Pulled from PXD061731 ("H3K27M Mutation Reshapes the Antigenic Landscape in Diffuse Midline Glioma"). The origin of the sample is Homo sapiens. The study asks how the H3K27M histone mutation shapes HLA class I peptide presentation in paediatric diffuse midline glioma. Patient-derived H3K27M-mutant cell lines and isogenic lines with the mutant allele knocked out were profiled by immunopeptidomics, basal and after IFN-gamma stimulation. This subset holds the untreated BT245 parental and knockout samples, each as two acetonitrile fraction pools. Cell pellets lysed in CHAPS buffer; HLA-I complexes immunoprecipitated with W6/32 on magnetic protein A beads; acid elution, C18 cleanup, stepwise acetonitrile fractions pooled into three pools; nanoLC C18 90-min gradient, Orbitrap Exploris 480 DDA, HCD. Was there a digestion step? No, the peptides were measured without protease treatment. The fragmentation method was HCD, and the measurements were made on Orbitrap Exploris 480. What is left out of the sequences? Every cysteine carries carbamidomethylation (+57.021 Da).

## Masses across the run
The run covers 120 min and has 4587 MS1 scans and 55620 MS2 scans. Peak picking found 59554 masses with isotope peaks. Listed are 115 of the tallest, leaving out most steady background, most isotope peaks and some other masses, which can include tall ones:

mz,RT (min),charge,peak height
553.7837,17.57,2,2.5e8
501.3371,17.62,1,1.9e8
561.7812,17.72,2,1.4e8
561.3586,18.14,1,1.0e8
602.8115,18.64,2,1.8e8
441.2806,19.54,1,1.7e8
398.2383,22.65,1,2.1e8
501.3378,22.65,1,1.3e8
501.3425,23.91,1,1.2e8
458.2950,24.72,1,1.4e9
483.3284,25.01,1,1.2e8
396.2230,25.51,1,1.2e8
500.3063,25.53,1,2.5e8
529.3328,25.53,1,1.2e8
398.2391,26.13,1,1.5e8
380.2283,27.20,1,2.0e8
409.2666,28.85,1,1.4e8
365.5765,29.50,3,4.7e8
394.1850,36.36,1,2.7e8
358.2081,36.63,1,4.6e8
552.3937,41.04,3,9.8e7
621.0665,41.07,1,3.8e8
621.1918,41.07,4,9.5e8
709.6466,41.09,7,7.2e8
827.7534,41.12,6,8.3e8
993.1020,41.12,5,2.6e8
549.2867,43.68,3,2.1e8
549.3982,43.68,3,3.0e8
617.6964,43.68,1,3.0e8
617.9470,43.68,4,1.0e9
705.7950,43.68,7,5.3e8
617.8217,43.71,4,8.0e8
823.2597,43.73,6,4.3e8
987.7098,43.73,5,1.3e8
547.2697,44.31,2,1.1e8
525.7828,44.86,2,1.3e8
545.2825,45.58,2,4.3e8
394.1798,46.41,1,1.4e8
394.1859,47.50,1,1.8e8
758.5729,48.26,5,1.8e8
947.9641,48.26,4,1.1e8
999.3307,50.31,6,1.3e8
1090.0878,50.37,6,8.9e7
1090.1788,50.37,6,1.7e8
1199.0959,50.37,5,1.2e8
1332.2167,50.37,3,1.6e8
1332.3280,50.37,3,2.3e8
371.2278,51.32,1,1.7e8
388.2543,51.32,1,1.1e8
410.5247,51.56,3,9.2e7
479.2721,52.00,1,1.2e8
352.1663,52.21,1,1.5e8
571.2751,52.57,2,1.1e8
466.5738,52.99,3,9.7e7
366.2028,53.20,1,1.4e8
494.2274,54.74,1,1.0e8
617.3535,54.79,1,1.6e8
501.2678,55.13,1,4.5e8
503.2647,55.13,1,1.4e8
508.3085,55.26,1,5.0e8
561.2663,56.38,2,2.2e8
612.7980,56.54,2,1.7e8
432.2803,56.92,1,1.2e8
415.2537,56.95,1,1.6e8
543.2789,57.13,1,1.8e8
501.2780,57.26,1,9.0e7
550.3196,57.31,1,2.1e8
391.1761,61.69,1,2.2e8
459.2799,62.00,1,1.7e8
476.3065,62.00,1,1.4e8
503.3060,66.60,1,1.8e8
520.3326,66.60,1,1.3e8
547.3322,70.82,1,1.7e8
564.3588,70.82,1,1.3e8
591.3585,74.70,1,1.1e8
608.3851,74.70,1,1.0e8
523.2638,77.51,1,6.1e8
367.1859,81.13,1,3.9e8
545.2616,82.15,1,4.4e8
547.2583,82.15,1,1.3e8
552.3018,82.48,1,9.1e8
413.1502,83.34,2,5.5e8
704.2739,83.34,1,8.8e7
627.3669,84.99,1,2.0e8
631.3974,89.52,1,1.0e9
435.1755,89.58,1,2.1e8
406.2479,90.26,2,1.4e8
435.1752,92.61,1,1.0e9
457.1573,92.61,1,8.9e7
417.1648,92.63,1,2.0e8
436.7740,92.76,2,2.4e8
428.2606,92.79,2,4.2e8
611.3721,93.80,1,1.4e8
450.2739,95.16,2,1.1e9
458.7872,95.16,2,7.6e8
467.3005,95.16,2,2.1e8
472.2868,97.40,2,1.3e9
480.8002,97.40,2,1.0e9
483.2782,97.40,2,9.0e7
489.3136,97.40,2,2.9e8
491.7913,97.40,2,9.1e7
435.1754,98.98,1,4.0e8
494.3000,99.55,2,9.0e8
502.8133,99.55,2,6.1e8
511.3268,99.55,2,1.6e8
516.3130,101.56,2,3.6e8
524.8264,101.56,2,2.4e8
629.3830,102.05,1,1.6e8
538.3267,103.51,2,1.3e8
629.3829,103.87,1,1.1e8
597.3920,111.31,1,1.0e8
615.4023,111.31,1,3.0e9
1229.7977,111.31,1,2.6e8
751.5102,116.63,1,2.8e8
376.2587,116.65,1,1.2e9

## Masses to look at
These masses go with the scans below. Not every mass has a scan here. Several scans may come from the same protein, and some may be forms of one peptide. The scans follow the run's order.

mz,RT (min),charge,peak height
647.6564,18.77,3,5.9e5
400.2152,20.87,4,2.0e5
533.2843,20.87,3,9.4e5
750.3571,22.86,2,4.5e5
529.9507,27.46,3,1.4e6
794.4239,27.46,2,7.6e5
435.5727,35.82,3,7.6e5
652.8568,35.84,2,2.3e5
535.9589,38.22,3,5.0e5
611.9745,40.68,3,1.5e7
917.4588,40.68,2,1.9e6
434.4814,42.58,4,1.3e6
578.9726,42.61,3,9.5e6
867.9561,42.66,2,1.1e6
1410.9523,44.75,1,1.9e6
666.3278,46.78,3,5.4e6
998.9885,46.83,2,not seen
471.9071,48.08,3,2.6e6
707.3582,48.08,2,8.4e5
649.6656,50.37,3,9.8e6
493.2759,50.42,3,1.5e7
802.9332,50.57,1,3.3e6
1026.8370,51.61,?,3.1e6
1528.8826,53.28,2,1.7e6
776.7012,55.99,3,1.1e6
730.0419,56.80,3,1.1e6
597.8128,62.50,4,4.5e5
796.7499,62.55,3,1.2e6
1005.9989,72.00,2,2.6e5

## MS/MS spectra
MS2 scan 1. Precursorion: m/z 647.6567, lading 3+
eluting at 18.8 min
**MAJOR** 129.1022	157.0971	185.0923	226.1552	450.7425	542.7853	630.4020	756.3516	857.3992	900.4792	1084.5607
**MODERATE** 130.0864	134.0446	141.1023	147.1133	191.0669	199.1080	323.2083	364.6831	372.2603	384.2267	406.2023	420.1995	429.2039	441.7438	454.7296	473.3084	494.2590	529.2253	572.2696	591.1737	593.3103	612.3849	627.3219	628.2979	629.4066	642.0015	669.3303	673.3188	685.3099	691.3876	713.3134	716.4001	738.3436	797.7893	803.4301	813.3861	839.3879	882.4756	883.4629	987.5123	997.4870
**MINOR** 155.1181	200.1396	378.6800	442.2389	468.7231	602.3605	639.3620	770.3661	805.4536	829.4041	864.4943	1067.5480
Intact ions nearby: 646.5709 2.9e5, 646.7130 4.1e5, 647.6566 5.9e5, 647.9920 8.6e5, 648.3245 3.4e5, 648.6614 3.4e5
Fragment annotation: y1-H2O at 129.10, y1-NH3 at 130.09, y1 at 147.11, b3²⁺ at 157.10, b2 at 185.09, int(TP) at 199.11, int(KA) at 200.14, int(PK) at 226.16, y3 at 372.26, b8²⁺ at 378.68, b4 at 384.23, b9-H2O²⁺ at 420.20, b9²⁺ at 429.20, y8²⁺ at 450.74, b10-H2O²⁺ at 468.72, y4 at 473.31, y9²⁺ at 494.26, int(PSNET) at 529.23, y10²⁺ at 542.79, y11²⁺ at 593.31, b6 at 628.30, b7 at 685.31, y6 at 716.40, b8-H2O at 738.34, b8 at 756.35, y15-H2O²⁺ at 770.37, y7 at 803.43, a9 at 829.40, b9-H2O at 839.39, b9 at 857.40, y8-H2O at 882.48, y8 at 900.48, y9 at 987.51, y10 at 1084.56
Peptide call: SPKAEDGATPSPSNETPKK
Confidence in the match: almost certain

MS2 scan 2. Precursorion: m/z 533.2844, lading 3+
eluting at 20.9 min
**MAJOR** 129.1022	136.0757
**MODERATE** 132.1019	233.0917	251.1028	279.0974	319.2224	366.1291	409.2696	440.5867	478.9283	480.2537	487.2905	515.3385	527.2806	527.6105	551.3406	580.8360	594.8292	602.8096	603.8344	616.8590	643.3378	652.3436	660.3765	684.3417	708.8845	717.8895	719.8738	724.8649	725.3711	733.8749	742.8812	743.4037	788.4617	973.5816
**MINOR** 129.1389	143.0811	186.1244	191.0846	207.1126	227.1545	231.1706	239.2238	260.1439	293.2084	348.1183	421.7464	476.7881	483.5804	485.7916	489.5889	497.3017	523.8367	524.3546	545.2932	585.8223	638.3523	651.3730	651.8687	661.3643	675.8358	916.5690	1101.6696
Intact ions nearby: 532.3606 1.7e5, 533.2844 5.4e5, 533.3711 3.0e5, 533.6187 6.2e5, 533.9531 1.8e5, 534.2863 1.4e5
Fragment annotation: y1 at 132.10, imm. Y at 136.08, int(KG) at 186.12, y2 at 231.17, a2 at 251.10, int(MK) at 260.14, b2 at 279.10, b3-H2O at 348.12, b3 at 366.13, y12³⁺ at 440.59, y13³⁺ at 478.93, y9²⁺ at 487.29, prec-H2O³⁺ at 527.28, prec-NH3³⁺ at 527.61, y10²⁺ at 551.34, y11²⁺ at 616.86, y12-H2O²⁺ at 651.37, y12-NH3²⁺ at 651.87, y12²⁺ at 660.38, b12²⁺ at 684.34, y13-H2O²⁺ at 708.88, y13²⁺ at 717.89, b13-H2O²⁺ at 724.86, b13-H2O²⁺ M+1 at 725.37, b13²⁺ at 733.87, y7 at 788.46, y9 at 973.58, y10 at 1101.67
Peptide call: YDSMKGKGTRDKVL
Confidence in the match: almost certain

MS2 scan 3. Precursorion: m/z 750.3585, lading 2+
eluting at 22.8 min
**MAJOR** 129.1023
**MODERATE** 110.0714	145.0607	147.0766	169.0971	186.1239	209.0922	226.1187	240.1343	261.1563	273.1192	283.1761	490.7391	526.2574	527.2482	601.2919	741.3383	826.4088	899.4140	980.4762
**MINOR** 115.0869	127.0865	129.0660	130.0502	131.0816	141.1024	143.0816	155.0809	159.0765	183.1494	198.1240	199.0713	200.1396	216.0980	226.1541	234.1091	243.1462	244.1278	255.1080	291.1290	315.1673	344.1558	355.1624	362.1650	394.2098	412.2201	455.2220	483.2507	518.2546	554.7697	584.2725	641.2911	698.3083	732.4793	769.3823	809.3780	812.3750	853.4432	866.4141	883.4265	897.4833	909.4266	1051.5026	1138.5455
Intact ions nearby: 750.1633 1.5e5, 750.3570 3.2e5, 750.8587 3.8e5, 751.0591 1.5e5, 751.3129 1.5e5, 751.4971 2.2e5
Fragment annotation: a2 at 141.10, y2-H2O at 159.08, b2 at 169.10, b3 at 240.13, b4 at 355.16, b9²⁺ at 455.22, b5 at 483.25, b10²⁺ at 490.74, b11²⁺ at 526.26, b12²⁺ at 554.77, b7 at 741.34, b9 at 909.43, b10 at 980.48, b11 at 1051.50
Peptide call: PAADKEEPAAAGSGAAS
Confidence in the match: highly likely

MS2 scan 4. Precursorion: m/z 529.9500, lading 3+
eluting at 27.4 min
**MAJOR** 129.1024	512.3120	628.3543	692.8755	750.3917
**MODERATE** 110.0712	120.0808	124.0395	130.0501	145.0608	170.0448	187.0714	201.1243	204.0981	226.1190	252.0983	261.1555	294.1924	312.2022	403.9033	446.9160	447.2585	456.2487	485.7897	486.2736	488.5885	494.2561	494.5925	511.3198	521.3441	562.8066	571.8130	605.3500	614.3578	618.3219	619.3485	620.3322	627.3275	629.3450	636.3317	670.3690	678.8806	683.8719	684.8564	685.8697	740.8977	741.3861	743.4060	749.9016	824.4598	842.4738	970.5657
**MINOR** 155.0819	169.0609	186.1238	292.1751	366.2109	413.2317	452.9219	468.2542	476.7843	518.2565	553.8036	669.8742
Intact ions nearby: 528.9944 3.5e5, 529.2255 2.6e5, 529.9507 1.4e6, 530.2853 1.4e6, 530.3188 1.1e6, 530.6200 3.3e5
Fragment annotation: int(KG) at 186.12, y2-NH3 at 187.07, int(SI) at 201.12, y2 at 204.10, b7-NH3²⁺ at 413.23, b4-H2O at 468.25, b8-H2O²⁺ at 476.78, b8²⁺ at 485.79, b10-H2O²⁺ at 562.81, b10²⁺ at 571.81, b5 at 614.36, b11-H2O²⁺ at 619.35, b11²⁺ at 628.35, b12-H2O²⁺ at 683.87, b12²⁺ at 692.88, b13-H2O²⁺ at 740.90, b13-NH3²⁺ at 741.39, b6 at 743.41, b13²⁺ at 749.90, b7-H2O at 824.46, b7 at 842.47, b8 at 970.57
Peptide call: ESIRKEVKGDLENA
Confidence in the match: almost certain

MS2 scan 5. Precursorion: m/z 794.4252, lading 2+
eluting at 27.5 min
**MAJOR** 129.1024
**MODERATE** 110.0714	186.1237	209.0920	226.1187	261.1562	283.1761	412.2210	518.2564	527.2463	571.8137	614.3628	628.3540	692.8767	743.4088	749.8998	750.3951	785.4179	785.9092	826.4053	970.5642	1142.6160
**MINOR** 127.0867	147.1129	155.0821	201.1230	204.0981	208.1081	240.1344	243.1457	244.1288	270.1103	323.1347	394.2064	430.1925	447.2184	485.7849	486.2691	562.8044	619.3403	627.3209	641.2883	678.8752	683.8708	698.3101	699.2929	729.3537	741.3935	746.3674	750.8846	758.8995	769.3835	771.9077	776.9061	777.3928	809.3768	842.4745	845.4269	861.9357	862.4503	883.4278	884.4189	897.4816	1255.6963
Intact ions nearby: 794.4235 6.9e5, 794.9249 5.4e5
Same neutral mass as scan 4, in a different charge state and at about the same time. Shared peaks include scan 4's b7, b8, b8²⁺, b10²⁺, b11²⁺, b12²⁺, b13²⁺ and y2.
Fragment annotation: y2 at 204.10, b8²⁺ at 485.78, b4 at 486.27, b10-H2O²⁺ at 562.80, b10²⁺ at 571.81, b5 at 614.36, b11-H2O²⁺ at 619.34, b11²⁺ at 628.35, b12-H2O²⁺ at 683.87, b12²⁺ at 692.88, b13-NH3²⁺ at 741.39, b6 at 743.41, y7 at 746.37, b13²⁺ at 749.90, b13²⁺ M+1 at 750.40, prec-H2O²⁺ at 785.42, prec-NH3²⁺ at 785.91, b7 at 842.47, y8 at 845.43, b8 at 970.56, b10 at 1142.62, b11 at 1255.70
Peptide call: ESIRKEVKGDLENA
Confidence in the match: almost certain

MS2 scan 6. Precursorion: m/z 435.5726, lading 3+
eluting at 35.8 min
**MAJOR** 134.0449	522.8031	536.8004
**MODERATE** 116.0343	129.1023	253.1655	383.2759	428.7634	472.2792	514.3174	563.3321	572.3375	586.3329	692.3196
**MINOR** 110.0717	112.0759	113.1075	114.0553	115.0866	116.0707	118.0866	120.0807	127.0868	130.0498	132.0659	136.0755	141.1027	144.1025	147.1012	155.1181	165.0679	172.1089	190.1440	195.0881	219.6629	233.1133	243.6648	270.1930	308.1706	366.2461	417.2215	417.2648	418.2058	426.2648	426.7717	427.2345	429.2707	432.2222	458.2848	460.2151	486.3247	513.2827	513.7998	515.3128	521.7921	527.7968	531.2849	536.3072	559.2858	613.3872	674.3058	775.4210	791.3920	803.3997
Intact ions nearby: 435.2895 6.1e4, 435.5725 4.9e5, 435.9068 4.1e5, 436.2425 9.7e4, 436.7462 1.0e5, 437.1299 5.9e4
Fragment annotation: y1-H2O at 116.03, b2-NH3²⁺ at 127.09, y1 at 134.04, y2 at 233.11, b2-NH3 at 253.17, b2 at 270.19, b3-NH3 at 366.25, b3 at 383.28, b7²⁺ at 428.76, int(SRSE) at 460.22, b8²⁺ at 472.28, a4 at 486.32, b4 at 514.32, b9-H2O²⁺ at 527.80, b9²⁺ at 536.80, b10²⁺ at 586.33, b5 at 613.39, y6-H2O at 674.31, y6 at 692.32, y7 at 791.39
Peptide call: IRIMVSRSEVD
Confidence in the match: almost certain

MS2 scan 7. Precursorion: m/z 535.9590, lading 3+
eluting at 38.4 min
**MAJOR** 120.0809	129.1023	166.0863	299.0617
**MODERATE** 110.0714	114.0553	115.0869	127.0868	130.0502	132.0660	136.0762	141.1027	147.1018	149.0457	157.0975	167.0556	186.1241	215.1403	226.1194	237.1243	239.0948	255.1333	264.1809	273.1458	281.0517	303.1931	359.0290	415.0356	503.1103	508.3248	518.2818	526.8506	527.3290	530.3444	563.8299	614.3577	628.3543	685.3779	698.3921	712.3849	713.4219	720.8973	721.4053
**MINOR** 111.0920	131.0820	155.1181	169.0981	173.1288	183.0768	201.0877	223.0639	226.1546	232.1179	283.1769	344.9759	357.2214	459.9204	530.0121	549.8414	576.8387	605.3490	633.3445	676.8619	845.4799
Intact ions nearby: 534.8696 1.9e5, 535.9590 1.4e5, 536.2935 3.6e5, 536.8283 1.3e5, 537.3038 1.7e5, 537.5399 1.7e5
Fragment annotation: imm. F at 120.08, y1 at 166.09, a2 at 173.13, y2 at 237.12, b3 at 357.22, int(IRKE) at 527.33, b10²⁺ at 563.83, b5 at 614.36, b11²⁺ at 628.35, b12-NH3²⁺ at 676.86, b12²⁺ at 685.38, b13-NH3²⁺ at 712.38, b6 at 713.42, b13²⁺ at 720.90, b13²⁺ M+1 at 721.41
Peptide call: SIRKEVKGDLENAF
Confidence in the match: almost certain

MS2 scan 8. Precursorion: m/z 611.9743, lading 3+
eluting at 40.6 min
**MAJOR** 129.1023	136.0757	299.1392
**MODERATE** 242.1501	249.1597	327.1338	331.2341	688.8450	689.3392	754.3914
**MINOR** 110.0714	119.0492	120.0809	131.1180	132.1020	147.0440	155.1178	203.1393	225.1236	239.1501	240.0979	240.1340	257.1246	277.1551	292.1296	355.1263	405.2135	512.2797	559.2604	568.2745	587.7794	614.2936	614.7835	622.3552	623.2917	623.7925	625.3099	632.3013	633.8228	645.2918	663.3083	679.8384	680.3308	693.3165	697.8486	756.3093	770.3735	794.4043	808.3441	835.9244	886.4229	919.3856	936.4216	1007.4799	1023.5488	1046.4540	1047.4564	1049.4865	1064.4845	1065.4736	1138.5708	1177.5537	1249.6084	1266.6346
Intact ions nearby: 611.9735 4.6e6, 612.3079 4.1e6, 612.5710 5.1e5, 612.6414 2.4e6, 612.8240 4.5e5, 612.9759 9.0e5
Fragment annotation: y1 at 132.10, imm. Y at 136.08, y2 at 203.14, int(IQ) at 242.15, int(YI-CO) at 249.16, int(QQ) at 257.12, int(YI) at 277.16, int(YQ) at 292.13, a2 at 299.14, b2 at 327.13, y3 at 331.23, int(YIQ) at 405.21, y9²⁺ at 512.28, b4 at 568.27, y5 at 622.36, y11-NH3²⁺ at 625.31, y11²⁺ at 633.82, y12-H2O²⁺ at 688.85, y12-NH3²⁺ at 689.34, y12²⁺ at 697.85, y13²⁺ at 754.39, y7 at 794.40, y14²⁺ at 835.92, y9 at 1023.55, y10 at 1138.57, y11-NH3 at 1249.61, y11 at 1266.63
Peptide call: YYIQQDTKGDYQKAL
Confidence in the match: almost certain

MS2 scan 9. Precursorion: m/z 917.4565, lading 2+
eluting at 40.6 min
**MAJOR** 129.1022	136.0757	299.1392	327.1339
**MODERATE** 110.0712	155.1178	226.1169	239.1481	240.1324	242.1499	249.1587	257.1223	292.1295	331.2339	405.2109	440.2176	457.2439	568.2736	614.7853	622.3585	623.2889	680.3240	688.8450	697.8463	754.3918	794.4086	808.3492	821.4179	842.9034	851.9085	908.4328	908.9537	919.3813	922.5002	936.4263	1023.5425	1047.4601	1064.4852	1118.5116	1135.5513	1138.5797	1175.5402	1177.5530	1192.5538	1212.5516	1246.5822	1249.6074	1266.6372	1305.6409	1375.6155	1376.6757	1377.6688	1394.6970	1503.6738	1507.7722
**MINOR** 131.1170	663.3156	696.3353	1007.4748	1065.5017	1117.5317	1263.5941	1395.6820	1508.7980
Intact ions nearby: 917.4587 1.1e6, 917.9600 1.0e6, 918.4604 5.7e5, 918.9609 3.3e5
The same neutral mass as scan 8, at another charge and at about the same time. The peaks in common include scan 8's y3, y5, y7, y9, y10, y11, y12²⁺ and y13²⁺.
Fragment annotation: imm. Y at 136.08, int(IQ) at 242.15, int(QQ) at 257.12, int(YQ) at 292.13, a2 at 299.14, b2 at 327.13, y3 at 331.23, int(YIQ) at 405.21, b3 at 440.22, b4 at 568.27, y5 at 622.36, y12-H2O²⁺ at 688.85, b5 at 696.34, y12²⁺ at 697.85, y13²⁺ at 754.39, y7 at 794.41, b14-H2O²⁺ at 842.90, b14²⁺ at 851.91, y8 at 922.50, y9 at 1023.54, y10 at 1138.58, b10 at 1212.55, y11-NH3 at 1249.61, y11 at 1266.64, b11 at 1375.62, y12-H2O at 1376.68, y12-NH3 at 1377.67, y12 at 1394.70, b12 at 1503.67, y13 at 1507.77
Peptide call: YYIQQDTKGDYQKAL
Confidence in the match: almost certain

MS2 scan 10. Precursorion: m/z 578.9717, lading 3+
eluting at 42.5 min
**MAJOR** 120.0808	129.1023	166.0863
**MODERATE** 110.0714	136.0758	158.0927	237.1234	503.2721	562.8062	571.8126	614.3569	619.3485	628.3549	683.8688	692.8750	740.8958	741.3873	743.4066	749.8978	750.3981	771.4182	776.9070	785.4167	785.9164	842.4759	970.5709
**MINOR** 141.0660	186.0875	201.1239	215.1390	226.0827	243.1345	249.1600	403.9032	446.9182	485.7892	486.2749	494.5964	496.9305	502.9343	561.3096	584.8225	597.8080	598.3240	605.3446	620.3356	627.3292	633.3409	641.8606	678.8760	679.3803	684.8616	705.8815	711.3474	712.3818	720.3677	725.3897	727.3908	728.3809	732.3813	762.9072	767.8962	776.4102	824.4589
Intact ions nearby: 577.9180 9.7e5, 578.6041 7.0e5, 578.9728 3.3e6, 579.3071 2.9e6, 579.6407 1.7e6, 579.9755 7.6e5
Relative to scan 7, this peptide measures about 129.04 Da heavier. Recurring here: scan 7's y1 and y2. Moved by the same mass, divided by the ion's charge: that scan's b5 to 743.41 (b6 here), b6 to 842.48 (b7 here), b10²⁺ to 628.35 (b11²⁺ here), b11²⁺ to 692.88 (b12²⁺ here), b12²⁺ to 749.90 (b13²⁺ here).
Fragment annotation: imm. F at 120.08, int(NA-CO) at 158.09, y1 at 166.09, int(NA) at 186.09, int(SI) at 201.12, int(LE-CO) at 215.14, y2 at 237.12, int(LE) at 243.13, b8²⁺ at 485.79, b10-H2O²⁺ at 562.81, b10²⁺ at 571.81, b5 at 614.36, b11-H2O²⁺ at 619.35, b11²⁺ at 628.35, b12-H2O²⁺ at 683.87, b12²⁺ at 692.88, b6-H2O at 725.39, b13-H2O²⁺ at 740.90, b13-NH3²⁺ at 741.39, b6 at 743.41, b13²⁺ at 749.90, b13²⁺ M+1 at 750.40, b14-H2O²⁺ at 776.41, b14-NH3²⁺ at 776.91, b14²⁺ at 785.42, b14²⁺ M+1 at 785.92, b7-H2O at 824.46, b7 at 842.48, b8 at 970.57
Peptide call: ESIRKEVKGDLENAF
Confidence in the match: almost certain

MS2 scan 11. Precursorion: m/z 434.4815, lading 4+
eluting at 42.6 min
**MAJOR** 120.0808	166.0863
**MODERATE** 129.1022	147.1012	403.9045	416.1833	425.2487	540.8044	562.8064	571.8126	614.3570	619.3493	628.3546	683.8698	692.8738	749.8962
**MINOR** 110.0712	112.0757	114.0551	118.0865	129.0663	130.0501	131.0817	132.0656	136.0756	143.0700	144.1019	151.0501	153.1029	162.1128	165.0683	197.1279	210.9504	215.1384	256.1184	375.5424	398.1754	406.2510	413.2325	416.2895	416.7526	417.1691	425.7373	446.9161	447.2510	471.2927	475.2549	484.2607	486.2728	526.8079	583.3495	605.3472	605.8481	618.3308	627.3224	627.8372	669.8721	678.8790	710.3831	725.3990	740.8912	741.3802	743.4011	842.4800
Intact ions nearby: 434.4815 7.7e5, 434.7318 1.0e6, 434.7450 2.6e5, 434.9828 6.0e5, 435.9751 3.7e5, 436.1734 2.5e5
Same neutral mass as scan 10, in a different charge state and at about the same time. Shared peaks include scan 10's b5, b6, b7, b10²⁺, b11²⁺, b12²⁺, b13²⁺ and y1.
Fragment annotation: imm. F at 120.08, y1 at 166.09, b7-NH3²⁺ at 413.23, b4 at 486.27, b10-H2O²⁺ at 562.81, b10²⁺ at 571.81, b5 at 614.36, b11-H2O²⁺ at 619.35, b11²⁺ at 628.35, b12-H2O²⁺ at 683.87, b12²⁺ at 692.87, b6-H2O at 725.40, b13-H2O²⁺ at 740.89, b13-NH3²⁺ at 741.38, b6 at 743.40, b13²⁺ at 749.90, b7 at 842.48
Peptide call: ESIRKEVKGDLENAF
Confidence in the match: almost certain

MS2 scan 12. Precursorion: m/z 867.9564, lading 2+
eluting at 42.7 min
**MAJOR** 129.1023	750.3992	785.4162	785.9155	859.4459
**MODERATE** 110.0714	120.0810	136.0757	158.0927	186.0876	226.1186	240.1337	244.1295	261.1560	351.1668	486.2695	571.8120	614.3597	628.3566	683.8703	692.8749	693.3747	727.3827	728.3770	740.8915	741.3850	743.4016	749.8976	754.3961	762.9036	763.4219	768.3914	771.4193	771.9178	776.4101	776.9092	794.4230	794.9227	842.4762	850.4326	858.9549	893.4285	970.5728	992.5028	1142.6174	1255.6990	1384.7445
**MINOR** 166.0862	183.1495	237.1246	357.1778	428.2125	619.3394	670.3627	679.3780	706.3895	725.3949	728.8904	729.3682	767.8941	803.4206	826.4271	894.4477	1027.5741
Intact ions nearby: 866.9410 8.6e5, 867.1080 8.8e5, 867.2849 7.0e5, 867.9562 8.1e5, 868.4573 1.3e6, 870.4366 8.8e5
The same neutral mass as scan 11, in a different charge state and at about the same time. Recurring here: scan 11's b5, b6, b7, b10²⁺, b11²⁺, b12²⁺, b13²⁺ and y1.
Fragment annotation: imm. F at 120.08, int(NA-CO) at 158.09, y1 at 166.09, int(NA) at 186.09, y2 at 237.12, y3 at 351.17, int(LEN) at 357.18, int(LENA) at 428.21, b4 at 486.27, b10²⁺ at 571.81, b5 at 614.36, b11-H2O²⁺ at 619.34, b11²⁺ at 628.36, b12-H2O²⁺ at 683.87, b12²⁺ at 692.87, b12²⁺ M+1 at 693.37, b6-H2O at 725.39, b13-H2O²⁺ at 740.89, b13-NH3²⁺ at 741.39, b6 at 743.40, b13²⁺ at 749.90, b13²⁺ M+1 at 750.40, b14-H2O²⁺ at 776.41, b14-NH3²⁺ at 776.91, b14²⁺ at 785.42, b14²⁺ M+1 at 785.92, y14-H2O²⁺ at 794.42, y14-NH3²⁺ at 794.92, y14²⁺ at 803.42, b7 at 842.48, prec-H2O²⁺ at 858.95, prec-NH3²⁺ at 859.45, y8 at 893.43, b8 at 970.57, y9 at 992.50, b9 at 1027.57, b10 at 1142.62, b11 at 1255.70, b12 at 1384.74
Peptide call: ESIRKEVKGDLENAF
Confidence in the match: almost certain

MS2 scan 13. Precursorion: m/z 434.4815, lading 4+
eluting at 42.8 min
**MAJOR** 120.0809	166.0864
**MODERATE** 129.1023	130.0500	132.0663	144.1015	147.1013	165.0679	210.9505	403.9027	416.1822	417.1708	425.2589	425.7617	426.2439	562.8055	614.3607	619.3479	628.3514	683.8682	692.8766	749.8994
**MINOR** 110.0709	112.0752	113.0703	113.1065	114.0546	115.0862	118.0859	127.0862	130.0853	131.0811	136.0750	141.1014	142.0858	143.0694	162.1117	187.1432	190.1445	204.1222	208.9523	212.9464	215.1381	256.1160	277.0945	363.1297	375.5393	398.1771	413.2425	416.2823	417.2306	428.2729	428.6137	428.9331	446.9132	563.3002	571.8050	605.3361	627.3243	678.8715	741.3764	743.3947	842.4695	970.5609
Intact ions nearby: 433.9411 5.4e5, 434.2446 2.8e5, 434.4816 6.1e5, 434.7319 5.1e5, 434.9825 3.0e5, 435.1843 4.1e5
Same precursor as scan 11 and at about the same time. Shared peaks include that scan's b5, b6, b7, b10²⁺, b11²⁺, b12²⁺, b13²⁺ and y1.
Fragment annotation: imm. F at 120.08, y1 at 166.09, b10-H2O²⁺ at 562.81, b10-NH3²⁺ at 563.30, b10²⁺ at 571.81, b5 at 614.36, b11-H2O²⁺ at 619.35, b11²⁺ at 628.35, b12-H2O²⁺ at 683.87, b12²⁺ at 692.88, b13-NH3²⁺ at 741.38, b6 at 743.39, b13²⁺ at 749.90, b7 at 842.47, b8 at 970.56
Peptide call: ESIRKEVKGDLENAF
Confidence in the match: almost certain

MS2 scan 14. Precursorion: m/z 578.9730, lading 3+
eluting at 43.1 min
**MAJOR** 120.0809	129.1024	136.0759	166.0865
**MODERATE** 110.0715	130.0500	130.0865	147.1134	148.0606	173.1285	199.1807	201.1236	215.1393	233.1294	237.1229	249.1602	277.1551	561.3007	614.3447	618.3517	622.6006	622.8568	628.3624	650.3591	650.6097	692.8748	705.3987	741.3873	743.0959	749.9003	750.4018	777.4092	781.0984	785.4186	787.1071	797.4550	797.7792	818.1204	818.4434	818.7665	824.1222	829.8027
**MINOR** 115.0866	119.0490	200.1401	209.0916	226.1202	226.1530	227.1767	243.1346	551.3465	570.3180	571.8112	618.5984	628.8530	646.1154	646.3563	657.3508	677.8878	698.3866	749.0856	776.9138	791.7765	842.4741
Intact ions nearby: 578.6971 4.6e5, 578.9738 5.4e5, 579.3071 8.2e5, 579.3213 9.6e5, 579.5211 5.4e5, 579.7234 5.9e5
The same neutral mass as scan 11, at another charge and at about the same time. Recurring here: scan 11's b7, b10²⁺, b11²⁺, b12²⁺, b13²⁺ and y1.
Fragment annotation: imm. F at 120.08, y1 at 166.09, y2 at 237.12, b10²⁺ at 571.81, b11²⁺ at 628.36, b12²⁺ at 692.87, b13-NH3²⁺ at 741.39, b13²⁺ at 749.90, b13²⁺ M+1 at 750.40, b14-NH3²⁺ at 776.91, b14-NH3²⁺ M+1 at 777.41, b14²⁺ at 785.42, b7 at 842.47
Peptide call: ESIRKEVKGDLENAF
Confidence in the match: highly likely

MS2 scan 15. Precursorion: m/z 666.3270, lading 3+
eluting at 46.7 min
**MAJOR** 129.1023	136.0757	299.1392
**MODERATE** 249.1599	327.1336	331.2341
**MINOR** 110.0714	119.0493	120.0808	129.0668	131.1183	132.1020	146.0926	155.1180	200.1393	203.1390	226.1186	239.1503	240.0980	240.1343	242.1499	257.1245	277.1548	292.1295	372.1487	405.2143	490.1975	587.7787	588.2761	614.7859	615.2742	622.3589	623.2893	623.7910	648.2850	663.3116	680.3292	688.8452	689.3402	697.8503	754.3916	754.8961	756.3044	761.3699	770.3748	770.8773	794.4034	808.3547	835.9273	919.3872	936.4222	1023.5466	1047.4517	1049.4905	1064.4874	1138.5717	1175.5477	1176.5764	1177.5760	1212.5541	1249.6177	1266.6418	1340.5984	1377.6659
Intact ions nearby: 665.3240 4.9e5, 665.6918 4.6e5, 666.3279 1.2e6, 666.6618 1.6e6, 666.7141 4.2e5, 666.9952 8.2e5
Against scan 8, this peptide measures about 163.06 Da heavier. Shared peaks include that scan's y5, y7, y9, y10, y11, y12²⁺, y13²⁺ and y14²⁺.
Fragment annotation: y1 at 132.10, imm. Y at 136.08, int(KA) at 200.14, y2 at 203.14, int(IQ) at 242.15, int(YI-CO) at 249.16, int(QQ) at 257.12, int(YI) at 277.15, int(YQ) at 292.13, a2 at 299.14, b2 at 327.13, y3 at 331.23, int(QQD) at 372.15, int(YIQ) at 405.21, b3 at 490.20, y5 at 622.36, y12-H2O²⁺ at 688.85, y12-NH3²⁺ at 689.34, y12²⁺ at 697.85, y13²⁺ at 754.39, y13²⁺ M+1 at 754.90, y7 at 794.40, y14²⁺ at 835.93, y9 at 1023.55, y10 at 1138.57, y11-NH3 at 1249.62, y11 at 1266.64, y12-NH3 at 1377.67
Peptide call: YYYIQQDTKGDYQKAL
Confidence in the match: almost certain

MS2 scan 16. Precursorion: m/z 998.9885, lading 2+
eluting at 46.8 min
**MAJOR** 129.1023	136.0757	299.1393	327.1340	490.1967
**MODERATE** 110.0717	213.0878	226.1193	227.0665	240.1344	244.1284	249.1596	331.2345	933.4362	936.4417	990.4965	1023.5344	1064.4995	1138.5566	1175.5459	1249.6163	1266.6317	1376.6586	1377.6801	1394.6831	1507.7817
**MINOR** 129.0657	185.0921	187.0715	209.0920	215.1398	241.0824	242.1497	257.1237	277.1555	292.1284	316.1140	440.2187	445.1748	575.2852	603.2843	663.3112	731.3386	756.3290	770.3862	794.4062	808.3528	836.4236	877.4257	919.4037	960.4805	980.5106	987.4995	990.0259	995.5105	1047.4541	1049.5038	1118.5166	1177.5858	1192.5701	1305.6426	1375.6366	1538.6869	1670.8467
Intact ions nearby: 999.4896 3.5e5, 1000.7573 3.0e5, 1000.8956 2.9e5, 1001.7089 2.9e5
The same neutral mass as scan 15, in a different charge state and at about the same time. Shared peaks include that scan's b2, b3, y3, y7, y9, y10 and y11.
Fragment annotation: imm. Y at 136.08, int(IQ) at 242.15, int(YI-CO) at 249.16, int(QQ) at 257.12, int(YI) at 277.16, int(YQ) at 292.13, a2 at 299.14, b2 at 327.13, y3 at 331.23, int(YYI) at 440.22, b3 at 490.20, a4 at 575.29, b4 at 603.28, b5 at 731.34, y7 at 794.41, b15²⁺ at 933.44, y9 at 1023.53, y10 at 1138.56, y11-NH3 at 1249.62, y11 at 1266.63, b11 at 1375.64, y12-H2O at 1376.66, y12-NH3 at 1377.68, y12 at 1394.68, y13 at 1507.78, b12 at 1538.69, y14 at 1670.85
Peptide call: YYYIQQDTKGDYQKAL
Confidence in the match: almost certain

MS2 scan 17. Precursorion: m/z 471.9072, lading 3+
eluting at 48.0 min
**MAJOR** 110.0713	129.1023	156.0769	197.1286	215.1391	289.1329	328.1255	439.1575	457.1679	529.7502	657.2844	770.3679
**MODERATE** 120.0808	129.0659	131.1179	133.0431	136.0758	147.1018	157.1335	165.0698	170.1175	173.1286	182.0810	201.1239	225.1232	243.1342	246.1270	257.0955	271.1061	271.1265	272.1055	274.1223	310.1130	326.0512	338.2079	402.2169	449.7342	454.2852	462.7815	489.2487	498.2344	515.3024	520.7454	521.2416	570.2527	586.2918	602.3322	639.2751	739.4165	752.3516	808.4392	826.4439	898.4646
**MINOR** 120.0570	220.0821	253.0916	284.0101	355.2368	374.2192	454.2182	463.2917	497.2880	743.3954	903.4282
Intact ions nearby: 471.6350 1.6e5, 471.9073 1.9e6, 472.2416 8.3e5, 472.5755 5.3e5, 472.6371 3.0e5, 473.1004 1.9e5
Fragment annotation: imm. H at 110.07, imm. C(cam) at 133.04, y1 at 156.08, int(LS-CO) at 173.13, int(LS) at 201.12, a2 at 215.14, y4-H2O²⁺ at 220.08, b2-H2O at 225.12, b2 at 243.13, int(LC-CO) at 246.13, y2-H2O at 253.09, y2 at 271.11, int(LC) at 274.12, int(CK) at 289.13, y3-H2O at 310.11, y3 at 328.13, b3-H2O at 338.21, int(LCK) at 402.22, y4-H2O at 439.16, y8²⁺ at 449.73, y4 at 457.17, int(CKLS) at 489.25, b4-H2O at 498.23, int(ILCK) at 515.30, y9-H2O²⁺ at 520.75, y9-NH3²⁺ at 521.24, y9²⁺ at 529.75, y5 at 570.25, y10²⁺ at 586.29, y6-H2O at 639.28, y6 at 657.28, b6-H2O at 739.42, y7-H2O at 752.35, y7 at 770.37, b7-H2O at 826.44, y8 at 898.46
Peptide call: EILCKLSLEGDH
Confidence in the match: almost certain

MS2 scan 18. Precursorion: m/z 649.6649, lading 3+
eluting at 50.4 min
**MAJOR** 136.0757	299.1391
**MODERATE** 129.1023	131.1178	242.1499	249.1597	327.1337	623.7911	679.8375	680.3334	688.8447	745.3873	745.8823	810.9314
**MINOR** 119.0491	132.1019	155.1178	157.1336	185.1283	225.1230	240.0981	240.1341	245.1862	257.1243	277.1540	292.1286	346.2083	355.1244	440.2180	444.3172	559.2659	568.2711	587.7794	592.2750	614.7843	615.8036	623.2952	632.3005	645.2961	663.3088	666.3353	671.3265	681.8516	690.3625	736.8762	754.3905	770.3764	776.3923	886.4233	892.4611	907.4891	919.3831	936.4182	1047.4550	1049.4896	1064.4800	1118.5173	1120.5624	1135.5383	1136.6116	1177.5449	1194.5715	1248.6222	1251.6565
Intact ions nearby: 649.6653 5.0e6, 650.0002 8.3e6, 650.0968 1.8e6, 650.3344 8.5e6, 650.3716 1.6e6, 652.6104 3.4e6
Compared with scan 8, the neutral mass is about 113.07 Da heavier. Shared peaks include scan 8's b2, b4 and y1. Shifted by that mass, divided by the ion's charge: scan 8's y3 to 444.32 (y4 here), y7 to 907.49 (y8 here), y10 to 1251.66 (y11 here), y11²⁺ to 690.36 (y12²⁺ here), y12²⁺ to 754.39 (y13²⁺ here).
Fragment annotation: y1 at 132.10, imm. Y at 136.08, int(AL-CO) at 157.13, int(AL) at 185.13, int(IQ) at 242.15, y2 at 245.19, int(YI-CO) at 249.16, int(QQ) at 257.12, int(YI) at 277.15, int(YQ) at 292.13, a2 at 299.14, b2 at 327.13, b3 at 440.22, y4 at 444.32, b4 at 568.27, y12-NH3²⁺ at 681.85, y12²⁺ at 690.36, y13-H2O²⁺ at 745.39, y13-NH3²⁺ at 745.88, y13²⁺ at 754.39, y14²⁺ at 810.93, y15²⁺ at 892.46, y8 at 907.49, y11 at 1251.66
Peptide call: YYIQQDTKGDYQKALL
Confidence in the match: almost certain

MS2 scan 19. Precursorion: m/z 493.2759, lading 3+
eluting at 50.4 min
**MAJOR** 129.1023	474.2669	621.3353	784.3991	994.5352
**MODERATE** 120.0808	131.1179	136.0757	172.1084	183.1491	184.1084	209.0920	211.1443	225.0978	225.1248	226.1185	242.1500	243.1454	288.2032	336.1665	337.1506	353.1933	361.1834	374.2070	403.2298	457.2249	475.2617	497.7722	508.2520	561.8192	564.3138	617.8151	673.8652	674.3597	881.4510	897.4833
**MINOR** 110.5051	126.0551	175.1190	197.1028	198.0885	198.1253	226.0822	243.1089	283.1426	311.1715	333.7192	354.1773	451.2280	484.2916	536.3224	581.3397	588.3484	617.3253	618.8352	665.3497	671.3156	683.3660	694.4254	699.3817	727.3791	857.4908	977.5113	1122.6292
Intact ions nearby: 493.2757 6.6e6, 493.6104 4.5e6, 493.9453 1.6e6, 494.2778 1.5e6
Fragment annotation: imm. F at 120.08, imm. Y at 136.08, int(PL-CO) at 183.15, int(PL) at 211.14, b2-NH3 at 225.12, b2 at 242.15, int(QN) at 243.11, int(NK) at 243.15, y2 at 288.20, y5²⁺ at 311.17, int(PLY) at 374.21, y3 at 403.23, y4 at 474.27, b4 at 484.29, y8²⁺ at 497.77, y9²⁺ at 561.82, b5-NH3 at 564.31, b5 at 581.34, y10²⁺ at 618.84, y5 at 621.34, b11-NH3²⁺ at 665.35, b11²⁺ at 673.87, y11-NH3²⁺ at 674.36, b6 at 694.43, y6 at 784.40, b7 at 857.49, y7 at 897.48, y8-NH3 at 977.51, y8 at 994.54, y9 at 1122.63
Peptide call: IQNKPLYFADRL
Confidence in the match: almost certain

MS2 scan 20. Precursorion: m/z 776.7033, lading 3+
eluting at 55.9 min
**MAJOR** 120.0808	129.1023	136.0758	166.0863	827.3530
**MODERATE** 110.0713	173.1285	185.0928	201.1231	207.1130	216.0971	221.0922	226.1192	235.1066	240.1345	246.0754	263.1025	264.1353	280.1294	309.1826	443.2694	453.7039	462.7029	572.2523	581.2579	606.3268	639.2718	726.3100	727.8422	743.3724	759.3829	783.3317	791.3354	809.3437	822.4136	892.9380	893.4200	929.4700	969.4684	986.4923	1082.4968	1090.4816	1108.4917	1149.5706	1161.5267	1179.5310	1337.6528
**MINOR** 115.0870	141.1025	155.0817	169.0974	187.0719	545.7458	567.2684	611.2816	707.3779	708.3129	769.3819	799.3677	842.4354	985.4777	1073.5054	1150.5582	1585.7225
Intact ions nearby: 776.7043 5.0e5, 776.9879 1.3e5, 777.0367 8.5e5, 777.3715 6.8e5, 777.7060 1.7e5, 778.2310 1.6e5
Fragment annotation: imm. H at 110.07, imm. F at 120.08, imm. Y at 136.08, y1 at 166.09, a2 at 173.13, int(PS) at 185.09, int(EG) at 187.07, b2 at 201.12, int(AY-CO) at 207.11, int(TN) at 216.10, int(YG) at 221.09, int(AY) at 235.11, y2-NH3 at 263.10, y2 at 280.13, b9-H2O²⁺ at 453.70, b9²⁺ at 462.70, b11-H2O²⁺ at 545.75, b12-H2O²⁺ at 581.26, a6 at 611.28, b6 at 639.27, b7 at 726.31, y6 at 743.37, b8-H2O at 809.34, b8 at 827.35, y7 at 842.44, b18²⁺ at 892.94, y8 at 929.47, y9-NH3 at 969.47, y9 at 986.49, b21-NH3²⁺ at 1073.51, b11-H2O at 1090.48, b11 at 1108.49, y10 at 1149.57, b12-H2O at 1161.53, b12 at 1179.53, b16 at 1585.72
Peptide call: SLEGDHSTPPSAYGSVKAYTNF
Confidence in the match: almost certain

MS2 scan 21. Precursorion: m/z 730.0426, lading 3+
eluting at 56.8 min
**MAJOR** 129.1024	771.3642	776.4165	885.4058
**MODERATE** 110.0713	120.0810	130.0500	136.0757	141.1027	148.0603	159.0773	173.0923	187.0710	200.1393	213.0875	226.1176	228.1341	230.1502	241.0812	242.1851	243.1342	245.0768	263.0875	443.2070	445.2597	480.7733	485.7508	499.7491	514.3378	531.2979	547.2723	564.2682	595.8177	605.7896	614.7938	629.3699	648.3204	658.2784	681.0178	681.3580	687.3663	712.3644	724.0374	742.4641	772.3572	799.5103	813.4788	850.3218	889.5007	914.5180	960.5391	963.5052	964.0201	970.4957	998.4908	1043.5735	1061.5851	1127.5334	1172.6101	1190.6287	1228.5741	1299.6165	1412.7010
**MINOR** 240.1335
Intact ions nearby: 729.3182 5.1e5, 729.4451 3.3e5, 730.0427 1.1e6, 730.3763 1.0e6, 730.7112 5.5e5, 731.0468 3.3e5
Fragment annotation: y1-H2O at 130.05, y1 at 148.06, a2 at 159.08, int(TA) at 173.09, b2 at 187.07, int(LN-CO) at 200.14, int(LN) at 228.13, int(KT) at 230.15, int(IK) at 242.19, int(IE) at 243.13, y2-H2O at 245.08, y2 at 263.09, b8²⁺ at 443.21, y9²⁺ at 480.77, b9²⁺ at 499.75, y10²⁺ at 531.30, y5 at 547.27, b10²⁺ at 564.27, y11²⁺ at 595.82, b11-H2O²⁺ at 605.79, b11²⁺ at 614.79, y6 at 648.32, b6 at 658.28, prec-H2O³⁺ at 724.04, b7 at 771.36, y7 at 776.42, b8 at 885.41, y8 at 889.50, y9 at 960.54, a9 at 970.50, b9 at 998.49, y10-H2O at 1043.57, y10 at 1061.59, b10 at 1127.53, y11-H2O at 1172.61, y11 at 1190.63, b11 at 1228.57, b12 at 1299.62, b13 at 1412.70
Peptide call: DAERDALNIETAIKTKGVDE
Confidence in the match: almost certain

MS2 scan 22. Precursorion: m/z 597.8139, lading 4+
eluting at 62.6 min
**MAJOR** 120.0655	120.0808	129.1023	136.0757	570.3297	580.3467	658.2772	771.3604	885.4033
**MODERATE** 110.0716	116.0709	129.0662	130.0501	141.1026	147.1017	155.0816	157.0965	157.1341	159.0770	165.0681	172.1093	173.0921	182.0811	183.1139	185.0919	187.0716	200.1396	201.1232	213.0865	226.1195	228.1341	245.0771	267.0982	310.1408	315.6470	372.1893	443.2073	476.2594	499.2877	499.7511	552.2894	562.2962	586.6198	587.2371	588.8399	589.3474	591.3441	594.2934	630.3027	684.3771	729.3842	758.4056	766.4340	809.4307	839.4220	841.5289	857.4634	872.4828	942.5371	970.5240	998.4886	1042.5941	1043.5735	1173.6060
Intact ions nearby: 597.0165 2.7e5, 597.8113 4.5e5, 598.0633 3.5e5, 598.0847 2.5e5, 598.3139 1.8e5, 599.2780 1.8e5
Against scan 21, this peptide measures about 200.12 Da heavier. Recurring here: that scan's b2, b6, b7, b8, b8²⁺, b9 and b9²⁺.
Fragment annotation: y1 at 120.07, a2 at 159.08, b2 at 187.07, y2-H2O at 201.12, b8²⁺ at 443.21, b9²⁺ at 499.75, b5 at 587.24, b6 at 658.28, y7-H2O at 729.38, y21³⁺ at 758.41, b7 at 771.36, y15²⁺ at 809.43, y16-NH3²⁺ at 857.46, b8 at 885.40, b9 at 998.49
Peptide call: DAERDALNIETAIKTKGVDEVT
Confidence in the match: highly likely

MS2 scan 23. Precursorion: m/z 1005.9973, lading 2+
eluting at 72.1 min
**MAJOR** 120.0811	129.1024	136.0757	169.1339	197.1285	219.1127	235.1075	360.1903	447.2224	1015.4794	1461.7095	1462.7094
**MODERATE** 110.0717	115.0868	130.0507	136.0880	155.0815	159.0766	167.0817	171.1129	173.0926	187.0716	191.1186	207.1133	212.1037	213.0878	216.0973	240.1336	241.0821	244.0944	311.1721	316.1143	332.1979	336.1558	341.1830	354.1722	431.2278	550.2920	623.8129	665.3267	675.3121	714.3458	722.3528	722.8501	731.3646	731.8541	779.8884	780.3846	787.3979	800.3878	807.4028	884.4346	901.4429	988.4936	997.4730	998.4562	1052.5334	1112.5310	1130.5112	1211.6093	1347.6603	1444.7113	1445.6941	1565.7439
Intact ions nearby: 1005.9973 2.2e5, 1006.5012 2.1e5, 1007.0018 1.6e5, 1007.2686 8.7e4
Fragment annotation: imm. F at 120.08, imm. Y at 136.08, int(PV-CO) at 169.13, y2-H2O at 173.09, a2 at 191.12, int(PV) at 197.13, int(YA-CO) at 207.11, int(NP) at 212.10, int(DP) at 213.09, int(TN) at 216.10, b2 at 219.11, int(YA) at 235.11, int(NPV) at 311.17, b3 at 332.20, y3-H2O at 336.16, int(PDK) at 341.18, y3 at 354.17, int(PVY) at 360.19, int(PVYA) at 431.23, b4 at 447.22, y5 at 550.29, b11²⁺ at 623.81, b12-H2O²⁺ at 665.33, int(PTNFTN) at 675.31, b13-H2O²⁺ at 722.35, b13-NH3²⁺ at 722.85, b13²⁺ at 731.36, b14²⁺ at 779.89, b7 at 787.40, b8 at 884.43, prec-NH3²⁺ at 997.47, b12 at 1347.66, b13 at 1461.71, b13 M+1 at 1462.71
Peptide call: FALDPDKPTNFTNPVYAT
Confidence in the match: almost certain

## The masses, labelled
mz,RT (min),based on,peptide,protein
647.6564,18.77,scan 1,SPKAEDGATPSPSNETPKK,MARCKS
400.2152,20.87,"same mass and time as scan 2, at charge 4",YDSMKGKGTRDKVL,ANXA2 (or a close relative)
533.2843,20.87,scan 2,YDSMKGKGTRDKVL,ANXA2 (or a close relative)
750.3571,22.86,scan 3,PAADKEEPAAAGSGAAS,-
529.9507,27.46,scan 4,ESIRKEVKGDLENA,ANXA2 (or a close relative)
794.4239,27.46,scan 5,ESIRKEVKGDLENA,ANXA2 (or a close relative)
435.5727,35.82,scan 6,IRIMVSRSEVD,ANXA2 (or a close relative)
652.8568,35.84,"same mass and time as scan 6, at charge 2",IRIMVSRSEVD,ANXA2 (or a close relative)
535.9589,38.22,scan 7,SIRKEVKGDLENAF,ANXA2 (or a close relative)
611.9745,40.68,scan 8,YYIQQDTKGDYQKAL,ANXA2 (or a close relative)
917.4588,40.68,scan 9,YYIQQDTKGDYQKAL,ANXA2 (or a close relative)
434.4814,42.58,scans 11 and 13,ESIRKEVKGDLENAF,ANXA2 (or a close relative)
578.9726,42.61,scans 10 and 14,ESIRKEVKGDLENAF,ANXA2 (or a close relative)
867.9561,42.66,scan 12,ESIRKEVKGDLENAF,ANXA2 (or a close relative)
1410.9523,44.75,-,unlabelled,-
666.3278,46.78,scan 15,YYYIQQDTKGDYQKAL,ANXA2 (or a close relative)
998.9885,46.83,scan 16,YYYIQQDTKGDYQKAL,ANXA2 (or a close relative)
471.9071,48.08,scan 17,EILCKLSLEGDH,ANXA2 (or a close relative)
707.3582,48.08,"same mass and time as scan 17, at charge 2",EILCKLSLEGDH,ANXA2 (or a close relative)
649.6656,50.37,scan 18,YYIQQDTKGDYQKALL,ANXA2 (or a close relative)
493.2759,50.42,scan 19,IQNKPLYFADRL,ANXA2
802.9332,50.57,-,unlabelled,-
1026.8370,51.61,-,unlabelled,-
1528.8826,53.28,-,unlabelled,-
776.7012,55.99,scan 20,SLEGDHSTPPSAYGSVKAYTNF,ANXA2 (or a close relative)
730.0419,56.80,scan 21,DAERDALNIETAIKTKGVDE,ANXA2 (or a close relative)
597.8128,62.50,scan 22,DAERDALNIETAIKTKGVDEVT,ANXA2 (or a close relative)
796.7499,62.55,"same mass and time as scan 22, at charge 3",DAERDALNIETAIKTKGVDEVT,ANXA2 (or a close relative)
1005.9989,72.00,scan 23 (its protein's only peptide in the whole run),FALDPDKPTNFTNPVYAT,LRP1 (rests on one peptide)

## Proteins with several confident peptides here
- Scans 2, 4, 5, 6, 7, 8, 9, 10, 11, 12, 13, 14, 15, 16, 17, 18, 19, 20, 21 and 22: 13 peptides of Annexin A2 (ANXA2, P07355). These scans cover residues 6-55, 242-256, 263-299 and 316-332 of its 339 residues. 12 of the peptides could also come from a close relative.